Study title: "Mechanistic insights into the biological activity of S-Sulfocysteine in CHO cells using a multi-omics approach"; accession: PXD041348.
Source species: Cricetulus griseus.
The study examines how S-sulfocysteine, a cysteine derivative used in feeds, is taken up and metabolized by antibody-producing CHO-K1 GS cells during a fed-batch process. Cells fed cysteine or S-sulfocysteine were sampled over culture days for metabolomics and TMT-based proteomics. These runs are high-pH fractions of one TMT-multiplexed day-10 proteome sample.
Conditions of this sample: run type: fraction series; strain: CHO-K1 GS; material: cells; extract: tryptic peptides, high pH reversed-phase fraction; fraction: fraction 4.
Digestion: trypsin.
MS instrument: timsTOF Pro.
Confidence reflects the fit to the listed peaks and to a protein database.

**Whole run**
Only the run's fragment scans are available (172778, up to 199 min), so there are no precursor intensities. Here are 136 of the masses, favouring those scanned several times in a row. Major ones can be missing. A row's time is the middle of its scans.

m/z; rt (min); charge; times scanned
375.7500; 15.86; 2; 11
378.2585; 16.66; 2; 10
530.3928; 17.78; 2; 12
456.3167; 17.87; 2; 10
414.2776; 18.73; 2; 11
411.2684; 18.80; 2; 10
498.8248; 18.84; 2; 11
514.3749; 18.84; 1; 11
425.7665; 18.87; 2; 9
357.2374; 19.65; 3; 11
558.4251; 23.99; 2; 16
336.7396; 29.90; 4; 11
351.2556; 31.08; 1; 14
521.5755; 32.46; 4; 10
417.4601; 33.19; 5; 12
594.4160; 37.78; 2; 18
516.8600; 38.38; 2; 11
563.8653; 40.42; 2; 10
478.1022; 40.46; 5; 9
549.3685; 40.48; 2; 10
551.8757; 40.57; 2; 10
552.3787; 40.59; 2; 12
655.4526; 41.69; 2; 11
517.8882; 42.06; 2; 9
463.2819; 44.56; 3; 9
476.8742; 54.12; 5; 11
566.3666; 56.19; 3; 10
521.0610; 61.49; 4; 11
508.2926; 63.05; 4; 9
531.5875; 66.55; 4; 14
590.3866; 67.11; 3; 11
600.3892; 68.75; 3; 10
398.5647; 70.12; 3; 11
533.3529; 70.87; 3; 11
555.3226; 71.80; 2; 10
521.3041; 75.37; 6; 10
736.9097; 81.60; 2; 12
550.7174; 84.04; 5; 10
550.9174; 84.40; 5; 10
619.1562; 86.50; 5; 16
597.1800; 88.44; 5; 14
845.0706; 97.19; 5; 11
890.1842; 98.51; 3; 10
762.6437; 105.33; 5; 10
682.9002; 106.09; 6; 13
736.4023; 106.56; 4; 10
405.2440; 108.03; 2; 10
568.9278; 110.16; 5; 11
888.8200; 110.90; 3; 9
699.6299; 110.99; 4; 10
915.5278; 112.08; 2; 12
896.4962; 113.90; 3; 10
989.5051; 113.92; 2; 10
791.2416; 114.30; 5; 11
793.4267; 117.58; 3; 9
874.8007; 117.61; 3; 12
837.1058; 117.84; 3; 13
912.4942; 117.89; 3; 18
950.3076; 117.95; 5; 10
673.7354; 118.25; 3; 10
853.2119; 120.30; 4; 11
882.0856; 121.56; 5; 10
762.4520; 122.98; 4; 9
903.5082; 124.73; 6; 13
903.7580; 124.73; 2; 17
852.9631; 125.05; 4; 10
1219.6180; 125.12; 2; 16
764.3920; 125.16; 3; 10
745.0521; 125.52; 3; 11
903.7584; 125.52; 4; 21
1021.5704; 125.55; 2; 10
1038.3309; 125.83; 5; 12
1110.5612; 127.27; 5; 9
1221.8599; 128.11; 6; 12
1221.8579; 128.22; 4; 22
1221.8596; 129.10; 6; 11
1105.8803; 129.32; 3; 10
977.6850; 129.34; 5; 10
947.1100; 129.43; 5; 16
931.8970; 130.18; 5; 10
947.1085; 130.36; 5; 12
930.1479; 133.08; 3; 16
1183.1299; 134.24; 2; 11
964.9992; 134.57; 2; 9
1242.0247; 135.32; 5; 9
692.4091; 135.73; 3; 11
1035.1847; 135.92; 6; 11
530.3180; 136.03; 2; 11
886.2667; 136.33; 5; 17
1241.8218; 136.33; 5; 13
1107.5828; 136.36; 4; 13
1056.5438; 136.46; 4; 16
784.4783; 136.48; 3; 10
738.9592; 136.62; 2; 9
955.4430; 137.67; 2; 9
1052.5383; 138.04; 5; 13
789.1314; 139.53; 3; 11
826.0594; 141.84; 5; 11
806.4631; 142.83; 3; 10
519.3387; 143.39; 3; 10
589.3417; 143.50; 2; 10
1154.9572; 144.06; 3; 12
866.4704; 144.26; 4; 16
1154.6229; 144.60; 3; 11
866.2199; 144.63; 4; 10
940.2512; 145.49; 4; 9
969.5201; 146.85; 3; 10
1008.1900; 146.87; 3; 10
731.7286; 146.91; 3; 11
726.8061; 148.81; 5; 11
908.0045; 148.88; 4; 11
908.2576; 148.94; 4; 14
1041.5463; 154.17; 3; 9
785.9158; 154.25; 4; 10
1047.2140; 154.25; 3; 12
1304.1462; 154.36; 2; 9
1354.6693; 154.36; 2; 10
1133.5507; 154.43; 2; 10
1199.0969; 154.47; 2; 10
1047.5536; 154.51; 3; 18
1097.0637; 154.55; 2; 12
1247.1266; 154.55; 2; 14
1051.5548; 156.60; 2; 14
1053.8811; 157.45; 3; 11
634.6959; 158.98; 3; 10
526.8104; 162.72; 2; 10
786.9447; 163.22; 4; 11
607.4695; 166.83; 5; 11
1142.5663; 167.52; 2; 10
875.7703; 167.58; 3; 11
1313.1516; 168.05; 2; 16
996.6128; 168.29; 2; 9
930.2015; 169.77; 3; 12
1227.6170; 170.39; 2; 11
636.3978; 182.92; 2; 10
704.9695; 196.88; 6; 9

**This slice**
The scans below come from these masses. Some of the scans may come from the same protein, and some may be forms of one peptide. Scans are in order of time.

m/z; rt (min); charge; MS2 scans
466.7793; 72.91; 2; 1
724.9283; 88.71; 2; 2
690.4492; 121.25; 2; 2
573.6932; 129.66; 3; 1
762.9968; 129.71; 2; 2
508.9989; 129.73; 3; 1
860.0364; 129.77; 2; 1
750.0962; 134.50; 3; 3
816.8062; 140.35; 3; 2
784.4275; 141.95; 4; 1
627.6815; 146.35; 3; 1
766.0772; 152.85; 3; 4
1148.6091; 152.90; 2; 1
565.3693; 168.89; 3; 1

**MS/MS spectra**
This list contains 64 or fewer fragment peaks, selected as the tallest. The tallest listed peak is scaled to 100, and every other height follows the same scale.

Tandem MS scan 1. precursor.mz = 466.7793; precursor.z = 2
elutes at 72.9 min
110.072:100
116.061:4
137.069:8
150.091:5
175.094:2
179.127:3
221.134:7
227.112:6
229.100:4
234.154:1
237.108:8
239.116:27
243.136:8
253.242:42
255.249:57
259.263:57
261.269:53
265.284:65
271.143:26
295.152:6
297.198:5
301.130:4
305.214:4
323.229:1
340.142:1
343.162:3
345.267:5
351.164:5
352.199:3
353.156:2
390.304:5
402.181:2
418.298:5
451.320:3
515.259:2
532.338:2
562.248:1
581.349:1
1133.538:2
Assignments: no assignments
Best match: not identified

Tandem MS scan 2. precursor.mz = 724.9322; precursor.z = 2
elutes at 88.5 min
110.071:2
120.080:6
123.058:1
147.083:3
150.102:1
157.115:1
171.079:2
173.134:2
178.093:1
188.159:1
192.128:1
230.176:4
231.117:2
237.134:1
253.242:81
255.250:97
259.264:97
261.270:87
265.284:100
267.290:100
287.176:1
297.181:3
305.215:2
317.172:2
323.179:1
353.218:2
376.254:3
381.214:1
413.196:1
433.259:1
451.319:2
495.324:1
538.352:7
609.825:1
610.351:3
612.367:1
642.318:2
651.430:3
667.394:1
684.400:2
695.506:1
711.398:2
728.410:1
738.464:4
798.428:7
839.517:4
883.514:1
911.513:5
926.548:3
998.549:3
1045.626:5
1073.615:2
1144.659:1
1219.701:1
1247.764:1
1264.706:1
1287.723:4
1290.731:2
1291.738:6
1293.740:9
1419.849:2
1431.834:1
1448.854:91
Assignments:
451.319,y1 +K(tmtpro)
538.352,y2 +S
651.430,y3 +I
738.464,y4 +S
839.517,y5 +T
926.548,y6 +S
1073.615,y7 +F
376.254,b1 +(tmtpro)-A
610.351,b3 +FS
711.398,b4 +T
798.428,b5 +S
911.513,b6 +I
998.549,b7 +S
495.324,a2
883.514,a6
1448.854,p
120.080,immonium F
305.215,cleaved tag
Best match: (tmtpro)-AFSTSISK(tmtpro)
Conf.: 0.90

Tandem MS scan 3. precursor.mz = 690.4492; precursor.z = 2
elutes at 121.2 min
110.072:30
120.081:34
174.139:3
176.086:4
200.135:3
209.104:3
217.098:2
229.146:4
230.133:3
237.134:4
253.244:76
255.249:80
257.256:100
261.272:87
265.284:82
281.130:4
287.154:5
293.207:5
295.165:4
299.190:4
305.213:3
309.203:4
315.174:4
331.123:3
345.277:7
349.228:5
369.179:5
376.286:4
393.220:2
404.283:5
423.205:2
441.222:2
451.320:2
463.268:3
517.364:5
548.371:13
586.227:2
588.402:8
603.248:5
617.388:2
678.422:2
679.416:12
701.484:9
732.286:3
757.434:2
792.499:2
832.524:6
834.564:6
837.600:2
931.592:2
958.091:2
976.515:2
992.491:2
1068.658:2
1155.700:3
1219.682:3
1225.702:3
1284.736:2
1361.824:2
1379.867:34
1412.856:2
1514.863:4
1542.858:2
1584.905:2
Assignments:
451.320,y1 +K(tmtpro)
548.371,y2 +P
679.416,y3 +M
792.499,y4 +I
404.283,b1 +(tmtpro)-V
517.364,b2 +L
588.402,b3 +A
701.484,b4 +I
832.524,b5 +M
376.286,a1
305.213,cleaved tag
Best match: (tmtpro)-VLAIMPK(tmtpro)
Conf.: 0.90

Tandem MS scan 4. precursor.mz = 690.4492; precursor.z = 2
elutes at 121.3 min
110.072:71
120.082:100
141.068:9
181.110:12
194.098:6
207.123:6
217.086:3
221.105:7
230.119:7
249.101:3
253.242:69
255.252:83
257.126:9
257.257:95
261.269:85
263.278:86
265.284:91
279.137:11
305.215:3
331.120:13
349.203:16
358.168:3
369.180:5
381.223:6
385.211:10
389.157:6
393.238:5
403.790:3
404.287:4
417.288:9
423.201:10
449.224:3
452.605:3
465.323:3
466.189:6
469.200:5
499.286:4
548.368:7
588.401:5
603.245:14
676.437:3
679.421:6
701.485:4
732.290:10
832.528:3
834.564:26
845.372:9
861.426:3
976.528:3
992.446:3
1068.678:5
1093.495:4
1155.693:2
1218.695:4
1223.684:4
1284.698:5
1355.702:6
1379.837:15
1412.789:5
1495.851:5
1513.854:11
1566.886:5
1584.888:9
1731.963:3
Same precursor as scan 3 and at about the same time. Shared peaks include that scan's b1, b3, b4, b5, y2 and y3.
Assignments:
548.368,y2 +PK(tmtpro)
679.421,y3 +M
404.287,b1 +(tmtpro)-V
588.401,b3 +LA
701.485,b4 +I
832.528,b5 +M
305.215,cleaved tag
Best match: (tmtpro)-VLAIMPK(tmtpro)
Conf.: 0.90

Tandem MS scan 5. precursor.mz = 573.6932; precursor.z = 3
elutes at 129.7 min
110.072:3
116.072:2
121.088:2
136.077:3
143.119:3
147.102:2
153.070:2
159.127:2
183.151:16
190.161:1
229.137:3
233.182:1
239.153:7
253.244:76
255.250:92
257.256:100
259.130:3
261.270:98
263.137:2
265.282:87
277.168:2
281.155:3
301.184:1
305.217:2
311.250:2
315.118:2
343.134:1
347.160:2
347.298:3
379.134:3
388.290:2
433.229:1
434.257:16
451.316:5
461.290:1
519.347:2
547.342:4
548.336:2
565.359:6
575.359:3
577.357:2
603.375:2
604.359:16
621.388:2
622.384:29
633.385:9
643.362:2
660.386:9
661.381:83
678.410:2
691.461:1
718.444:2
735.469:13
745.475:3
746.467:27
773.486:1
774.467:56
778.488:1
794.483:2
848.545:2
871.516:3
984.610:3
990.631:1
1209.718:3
Assignments:
451.316,y1 +K(tmtpro)
565.359,y2 +N
622.384,y3 +G
735.469,y4 +I
848.545,y5 +I
434.257,b1 +(tmtpro)-E
547.342,b2 +L
604.359,b3 +G
661.381,b4 +G
774.467,b5 +I
871.516,b6 +P
984.610,b7 +I
548.336,y2-NH3
718.444,y4-NH3
643.362,b4-H2O
519.347,a2
633.385,a4
746.467,a5
Best match: (tmtpro)-ELGGIPIIGNK(tmtpro)
Conf.: 0.99

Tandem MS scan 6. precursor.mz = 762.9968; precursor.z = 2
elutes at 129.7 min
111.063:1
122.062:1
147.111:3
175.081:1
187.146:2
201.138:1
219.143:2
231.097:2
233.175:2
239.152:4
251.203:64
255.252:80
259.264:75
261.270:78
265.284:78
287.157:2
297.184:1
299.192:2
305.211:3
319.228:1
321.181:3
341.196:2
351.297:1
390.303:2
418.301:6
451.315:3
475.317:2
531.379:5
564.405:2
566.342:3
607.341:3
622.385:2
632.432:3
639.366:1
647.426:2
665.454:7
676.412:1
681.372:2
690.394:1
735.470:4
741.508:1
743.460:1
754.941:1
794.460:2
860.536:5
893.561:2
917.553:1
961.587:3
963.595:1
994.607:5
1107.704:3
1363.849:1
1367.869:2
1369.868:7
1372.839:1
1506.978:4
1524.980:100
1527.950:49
Assignments:
451.315,y1 +K(tmtpro)
564.405,y2 +L
665.454,y3 +T
893.561,y5 +EV
994.607,y6 +T
1107.704,y7 +L
418.301,b1 +(tmtpro)-L
531.379,b2 +L
632.432,b3 +T
860.536,b5 +EV
961.587,b6 +T
743.460,b4-H2O
390.303,a1
1524.980,p
Best match: (tmtpro)-LLTEVTLK(tmtpro)
Conf.: 0.90

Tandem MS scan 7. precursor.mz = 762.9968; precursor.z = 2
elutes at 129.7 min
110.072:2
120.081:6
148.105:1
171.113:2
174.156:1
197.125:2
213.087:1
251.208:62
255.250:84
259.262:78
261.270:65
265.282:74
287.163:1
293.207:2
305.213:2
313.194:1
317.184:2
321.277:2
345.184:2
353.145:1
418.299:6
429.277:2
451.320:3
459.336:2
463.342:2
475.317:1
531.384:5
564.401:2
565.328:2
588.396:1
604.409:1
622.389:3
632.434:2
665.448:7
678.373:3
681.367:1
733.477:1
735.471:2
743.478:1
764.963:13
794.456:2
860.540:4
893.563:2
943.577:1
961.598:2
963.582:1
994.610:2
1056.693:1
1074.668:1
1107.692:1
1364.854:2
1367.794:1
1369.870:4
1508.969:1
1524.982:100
The same precursor as scan 6 and at about the same time. Shared peaks include scan 6's b5, b6, y1, y2, y3, y5, y6 and y7.
Assignments:
451.320,y1 +K(tmtpro)
564.401,y2 +L
665.448,y3 +T
893.563,y5 +EV
994.610,y6 +T
1107.692,y7 +L
418.299,b1 +(tmtpro)-L
531.384,b2 +L
632.434,b3 +T
860.540,b5 +EV
961.598,b6 +T
1074.668,b7 +L
943.577,b6-H2O
1524.982,p
305.213,cleaved tag
Best match: (tmtpro)-LLTEVTLK(tmtpro)
Conf.: 0.90

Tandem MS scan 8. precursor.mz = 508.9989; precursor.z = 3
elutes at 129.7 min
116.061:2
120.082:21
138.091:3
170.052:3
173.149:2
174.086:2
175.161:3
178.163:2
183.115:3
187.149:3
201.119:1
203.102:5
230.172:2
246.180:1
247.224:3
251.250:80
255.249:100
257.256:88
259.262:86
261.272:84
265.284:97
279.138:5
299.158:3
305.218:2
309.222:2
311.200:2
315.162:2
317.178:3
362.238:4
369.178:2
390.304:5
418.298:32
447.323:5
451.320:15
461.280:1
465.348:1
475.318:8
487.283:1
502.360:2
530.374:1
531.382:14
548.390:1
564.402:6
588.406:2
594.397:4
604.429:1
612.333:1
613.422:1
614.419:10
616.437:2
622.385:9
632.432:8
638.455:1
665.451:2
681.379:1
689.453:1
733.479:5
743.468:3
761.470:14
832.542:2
The same neutral mass as scan 6, at another charge and at about the same time. Shared peaks include that scan's b1, b2, b3, y1, y2 and y3.
Assignments:
451.320,y1 +K(tmtpro)
564.402,y2 +L
665.451,y3 +T
418.298,b1 +(tmtpro)-L
531.382,b2 +L
632.432,b3 +T
761.470,b4 +E
614.419,b3-H2O
743.468,b4-H2O
390.304,a1
604.429,a3
733.479,a4
Best match: (tmtpro)-LLTEVTLK(tmtpro)
Conf.: 0.90

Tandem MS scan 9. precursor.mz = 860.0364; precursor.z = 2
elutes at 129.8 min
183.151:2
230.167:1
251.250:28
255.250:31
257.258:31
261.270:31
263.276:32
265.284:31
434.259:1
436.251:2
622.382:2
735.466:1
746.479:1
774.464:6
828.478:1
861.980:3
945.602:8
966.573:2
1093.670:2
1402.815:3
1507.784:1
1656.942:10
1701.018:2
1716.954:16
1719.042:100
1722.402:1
Same neutral mass as scan 5, at another charge and at about the same time. Recurring here: that scan's b1, b5, y3 and y4.
Assignments:
622.382,y3 +GNK(tmtpro)
735.466,y4 +I
945.602,y6 +PI
434.259,b1 +(tmtpro)-E
774.464,b5
Best match: (tmtpro)-ELGGIPIIGNK(tmtpro)
Conf.: 0.90

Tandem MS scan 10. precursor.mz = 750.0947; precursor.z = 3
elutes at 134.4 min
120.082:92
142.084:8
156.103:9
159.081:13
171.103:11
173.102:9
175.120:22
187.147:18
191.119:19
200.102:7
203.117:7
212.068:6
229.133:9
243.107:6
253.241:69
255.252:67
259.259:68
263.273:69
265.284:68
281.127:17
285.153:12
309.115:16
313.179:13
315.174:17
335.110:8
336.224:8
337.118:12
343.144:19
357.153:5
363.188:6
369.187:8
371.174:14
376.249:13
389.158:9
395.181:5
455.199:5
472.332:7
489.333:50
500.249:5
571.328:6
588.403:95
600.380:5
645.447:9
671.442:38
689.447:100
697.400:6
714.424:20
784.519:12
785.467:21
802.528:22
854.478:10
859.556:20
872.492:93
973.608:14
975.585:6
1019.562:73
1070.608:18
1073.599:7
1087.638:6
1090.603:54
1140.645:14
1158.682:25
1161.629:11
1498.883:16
Assignments:
175.120,y1 +R
472.332,y4 +AII
600.380,y5 +Q
714.424,y6 +N
785.467,y7 +A
872.492,y8 +S
1019.562,y9 +F
1090.603,y10 +A
1161.629,y11 +A
376.249,b1 +(tmtpro)-A
489.333,b2 +L
588.403,b3 +V
689.447,b4 +T
802.528,b5 +L
859.556,b6 +G
973.608,b7 +N
1087.638,b8 +N
1158.682,b9 +A
697.400,y6-NH3
854.478,y8-H2O
671.442,b4-H2O
784.519,b5-H2O
1070.608,b8-NH3
200.102,internal QA
243.107,internal NQ
285.153,internal LGN
357.153,internal GNNA
120.082,immonium F
Best match: (tmtpro)-ALVTLGNNAAFSANQAIIR
Conf.: 0.99

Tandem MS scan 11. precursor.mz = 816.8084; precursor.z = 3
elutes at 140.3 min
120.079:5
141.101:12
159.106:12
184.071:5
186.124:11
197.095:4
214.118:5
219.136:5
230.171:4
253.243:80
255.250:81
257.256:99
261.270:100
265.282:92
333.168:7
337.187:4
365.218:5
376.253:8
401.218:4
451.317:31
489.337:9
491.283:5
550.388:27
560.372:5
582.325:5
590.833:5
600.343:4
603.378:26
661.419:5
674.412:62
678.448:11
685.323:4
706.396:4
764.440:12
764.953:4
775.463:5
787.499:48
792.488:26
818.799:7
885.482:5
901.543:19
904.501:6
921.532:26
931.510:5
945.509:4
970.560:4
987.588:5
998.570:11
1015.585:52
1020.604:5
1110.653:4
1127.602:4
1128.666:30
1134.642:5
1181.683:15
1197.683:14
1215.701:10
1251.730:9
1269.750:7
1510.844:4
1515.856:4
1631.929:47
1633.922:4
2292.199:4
Assignments:
451.317,y1 +K(tmtpro)
550.388,y2 +V
678.448,y3 +Q
792.488,y4 +N
921.532,y5 +E
1020.604,y6 +V
1134.642,y7 +N
376.253,b1 +(tmtpro)-A
489.337,b2 +L
603.378,b3 +N
674.412,b4 +A
787.499,b5 +L
901.543,b6 +N
1015.585,b7 +N
1128.666,b8 +L
1215.701,b9 +S
661.419,y3-NH3
775.463,y4-NH3
904.501,y5-NH3
1110.653,b8-H2O
1197.683,b9-H2O
1510.844,b12-NH3
987.588,a7
Best match: (tmtpro)-ALNALNNLSVNVENQVK(tmtpro)
Conf.: 0.99

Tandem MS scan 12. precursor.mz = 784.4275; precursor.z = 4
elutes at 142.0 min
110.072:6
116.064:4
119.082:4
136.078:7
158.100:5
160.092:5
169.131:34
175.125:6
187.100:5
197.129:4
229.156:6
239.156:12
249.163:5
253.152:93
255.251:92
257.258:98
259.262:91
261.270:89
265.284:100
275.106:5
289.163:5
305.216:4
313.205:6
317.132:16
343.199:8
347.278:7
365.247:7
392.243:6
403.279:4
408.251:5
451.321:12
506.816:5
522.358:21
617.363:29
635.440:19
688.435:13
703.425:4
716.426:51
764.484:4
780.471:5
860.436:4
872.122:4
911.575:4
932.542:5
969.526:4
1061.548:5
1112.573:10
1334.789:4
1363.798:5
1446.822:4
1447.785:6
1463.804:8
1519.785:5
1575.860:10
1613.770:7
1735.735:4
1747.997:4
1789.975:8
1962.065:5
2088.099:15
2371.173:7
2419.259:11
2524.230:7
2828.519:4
Assignments:
451.321,y1 +K(tmtpro)
522.358,y2 +A
635.440,y3 +L
764.484,y4 +E
1747.997,y12
1962.065,y14 +VD
1061.548,y15^2 +C(cam)
2419.259,y18 +PVT
392.243,b1 +(tmtpro)-S
617.363,b3 +PQ
716.426,b4 +V
1789.975,b13
2088.099,b16 +PSN
2371.173,b18 +PW
932.542,y5-H2O
688.435,a4
305.216,cleaved tag
Best match: (tmtpro)-SPQVPVTC(cam)VDVFRPSNPWELAK(tmtpro)
Conf.: 0.99

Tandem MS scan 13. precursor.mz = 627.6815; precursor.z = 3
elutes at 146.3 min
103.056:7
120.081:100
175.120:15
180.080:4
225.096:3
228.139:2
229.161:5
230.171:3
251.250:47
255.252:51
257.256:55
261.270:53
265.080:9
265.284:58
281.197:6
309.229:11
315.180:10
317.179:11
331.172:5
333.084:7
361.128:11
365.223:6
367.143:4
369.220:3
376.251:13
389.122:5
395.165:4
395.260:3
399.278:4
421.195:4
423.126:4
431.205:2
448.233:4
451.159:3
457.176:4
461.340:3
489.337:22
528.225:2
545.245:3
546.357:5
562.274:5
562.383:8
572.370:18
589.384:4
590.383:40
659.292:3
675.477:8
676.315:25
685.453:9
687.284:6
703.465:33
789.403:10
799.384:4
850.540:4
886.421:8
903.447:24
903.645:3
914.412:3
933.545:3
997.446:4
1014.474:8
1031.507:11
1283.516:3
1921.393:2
Assignments:
175.120,y1 +R
448.233,y3 +C(cam)L
562.274,y4 +N
676.315,y5 +N
789.403,y6 +I
903.447,y7 +N
1031.507,y8 +Q
376.251,b1 +(tmtpro)-A
489.337,b2 +L
590.383,b3 +T
703.465,b4 +L
850.540,b5 +F
431.205,y3-NH3
545.245,y4-NH3
659.292,y5-NH3
886.421,y7-NH3
1014.474,y8-NH3
572.370,b3-H2O
685.453,b4-H2O
461.340,a2
562.383,a3
675.477,a4
389.122,internal NNC(cam)
120.081,immonium F
Best match: (tmtpro)-ALTLFQNINNC(cam)LR
Conf.: 0.99

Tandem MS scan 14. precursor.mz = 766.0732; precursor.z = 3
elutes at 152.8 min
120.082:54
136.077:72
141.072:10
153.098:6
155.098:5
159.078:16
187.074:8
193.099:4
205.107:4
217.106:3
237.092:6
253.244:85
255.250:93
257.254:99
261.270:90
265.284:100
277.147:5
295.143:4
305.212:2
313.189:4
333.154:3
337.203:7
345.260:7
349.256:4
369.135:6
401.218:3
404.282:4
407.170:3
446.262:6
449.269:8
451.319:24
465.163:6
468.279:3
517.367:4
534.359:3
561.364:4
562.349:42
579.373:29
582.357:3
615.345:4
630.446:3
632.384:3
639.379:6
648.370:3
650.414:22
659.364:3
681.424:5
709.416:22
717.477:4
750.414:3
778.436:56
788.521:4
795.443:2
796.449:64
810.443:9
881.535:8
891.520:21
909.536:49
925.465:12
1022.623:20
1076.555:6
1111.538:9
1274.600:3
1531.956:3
Assignments:
451.319,y1 +K(tmtpro)
579.373,y2 +Q
650.414,y3 +A
810.443,y4 +C(cam)
925.465,y5 +D
1111.538,y7 +GE
1274.600,y8 +Y
449.269,b2 +(tmtpro)-GS
562.349,b3 +L
709.416,b4 +F
796.449,b5 +S
909.536,b6 +L
1022.623,b7 +L
561.364,y2-H2O
778.436,b5-H2O
891.520,b6-H2O
534.359,a3
681.424,a4
881.535,a6
465.163,internal YGED
120.082,immonium F
136.077,immonium Y
305.212,cleaved tag
Best match: (tmtpro)-GSLFSLLYGEDC(cam)AQK(tmtpro)
Conf.: 0.99

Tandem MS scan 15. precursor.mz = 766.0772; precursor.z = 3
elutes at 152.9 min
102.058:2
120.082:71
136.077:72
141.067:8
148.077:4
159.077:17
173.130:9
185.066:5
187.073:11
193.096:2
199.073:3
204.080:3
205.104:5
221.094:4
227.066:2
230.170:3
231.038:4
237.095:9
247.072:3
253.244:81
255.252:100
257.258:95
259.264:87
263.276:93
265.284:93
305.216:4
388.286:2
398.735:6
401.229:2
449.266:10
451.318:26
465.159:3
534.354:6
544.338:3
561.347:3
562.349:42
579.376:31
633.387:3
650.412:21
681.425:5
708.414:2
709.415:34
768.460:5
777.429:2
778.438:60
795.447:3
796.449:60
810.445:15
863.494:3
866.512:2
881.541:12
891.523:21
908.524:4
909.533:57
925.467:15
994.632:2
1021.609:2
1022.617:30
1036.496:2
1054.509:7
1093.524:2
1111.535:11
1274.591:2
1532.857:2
Same precursor as scan 14 and at about the same time. Shared peaks include scan 14's b7, y1, y2, y3, y4, y5, y7 and y8.
Assignments:
451.318,y1 +K(tmtpro)
579.376,y2 +Q
650.412,y3 +A
810.445,y4 +C(cam)
925.467,y5 +D
1054.509,y6 +E
1111.535,y7 +G
1274.591,y8 +Y
449.266,b2 +(tmtpro)-GS
562.349,b3 +L
709.415,b4 +F
796.449,b5 +S
909.533,b6 +L
1022.617,b7 +L
633.387,y3-NH3
1036.496,y6-H2O
1093.524,y7-H2O
544.338,b3-H2O
778.438,b5-H2O
891.523,b6-H2O
534.354,a3
681.425,a4
881.541,a6
465.159,internal YGED
120.082,immonium F
136.077,immonium Y
Best match: (tmtpro)-GSLFSLLYGEDC(cam)AQK(tmtpro)
Conf.: 0.99

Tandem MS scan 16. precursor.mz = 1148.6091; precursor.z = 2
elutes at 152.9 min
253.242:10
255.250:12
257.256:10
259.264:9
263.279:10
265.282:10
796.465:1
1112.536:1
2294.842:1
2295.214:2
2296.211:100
Assignments:
796.465,b5
2296.211,p
Best match: (tmtpro)-GSLFSLLYGEDC(cam)AQK(tmtpro)
Conf.: 0.60
Runners-up: another sequence or form (confidence 0.40)

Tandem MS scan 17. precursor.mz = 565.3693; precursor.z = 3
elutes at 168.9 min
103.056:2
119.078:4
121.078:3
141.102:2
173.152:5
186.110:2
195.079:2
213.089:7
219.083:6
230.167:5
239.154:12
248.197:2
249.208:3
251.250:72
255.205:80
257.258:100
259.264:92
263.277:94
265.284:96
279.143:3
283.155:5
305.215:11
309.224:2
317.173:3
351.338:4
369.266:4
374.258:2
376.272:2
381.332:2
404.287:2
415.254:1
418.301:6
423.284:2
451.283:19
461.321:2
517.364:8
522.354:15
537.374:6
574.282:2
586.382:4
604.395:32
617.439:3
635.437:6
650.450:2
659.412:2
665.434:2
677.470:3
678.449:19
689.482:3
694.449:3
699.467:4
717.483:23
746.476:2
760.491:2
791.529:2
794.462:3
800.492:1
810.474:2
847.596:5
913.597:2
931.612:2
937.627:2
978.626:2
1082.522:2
Assignments:
522.354,y2 +AK(tmtpro)
635.437,y3 +L
418.301,b1 +(tmtpro)-L
517.364,b2 +V
604.395,b3 +S
717.483,b4 +L
931.612,b6 +IT
746.476,y4-NH3
586.382,b3-H2O
699.467,b4-H2O
913.597,b6-H2O
689.482,a4
305.215,cleaved tag
Best match: (tmtpro)-LVSLITQLAK(tmtpro)
Conf.: 0.90

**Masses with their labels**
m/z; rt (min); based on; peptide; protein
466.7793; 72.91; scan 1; unassigned; -
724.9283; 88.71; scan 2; (tmtpro)-AFSTSISK(tmtpro); Farsa
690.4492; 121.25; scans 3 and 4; (tmtpro)-VLAIMPK(tmtpro); Armc10
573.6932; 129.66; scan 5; (tmtpro)-ELGGIPIIGNK(tmtpro); Armc10
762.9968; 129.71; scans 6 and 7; (tmtpro)-LLTEVTLK(tmtpro); Farsa
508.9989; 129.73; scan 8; (tmtpro)-LLTEVTLK(tmtpro); Farsa
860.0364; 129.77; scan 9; (tmtpro)-ELGGIPIIGNK(tmtpro); Armc10
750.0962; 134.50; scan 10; (tmtpro)-ALVTLGNNAAFSANQAIIR; Armc10
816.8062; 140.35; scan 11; (tmtpro)-ALNALNNLSVNVENQVK(tmtpro); Armc10
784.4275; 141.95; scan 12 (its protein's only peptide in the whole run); (tmtpro)-SPQVPVTC(cam)VDVFRPSNPWELAK(tmtpro); PLA2G6 (rests on one peptide)
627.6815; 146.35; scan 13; (tmtpro)-ALTLFQNINNC(cam)LR; Armc10
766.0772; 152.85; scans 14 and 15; (tmtpro)-GSLFSLLYGEDC(cam)AQK(tmtpro); Armc10
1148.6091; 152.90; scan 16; (tmtpro)-GSLFSLLYGEDC(cam)AQK(tmtpro) (uncertain); Armc10, if the peptide is right
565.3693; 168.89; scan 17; (tmtpro)-LVSLITQLAK(tmtpro); Bcap29

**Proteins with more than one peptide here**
- Scans 2, 6, 7 and 8: 2 peptides of Phenylalanine--tRNA ligase alpha subunit (Farsa, G3HCX7). These scans cover residues 164-171 and 180-187 of its 508 residues.
- Scans 3, 4, 5, 9, 10, 11, 13, 14 and 15: 6 peptides of Armadillo repeat containing 10 (Armc10, A0A8C2MY30). These scans cover residues 80-109, 121-137, 243-255, 269-283 and 299-305 of its 306 residues. Scan 16 may belong here too.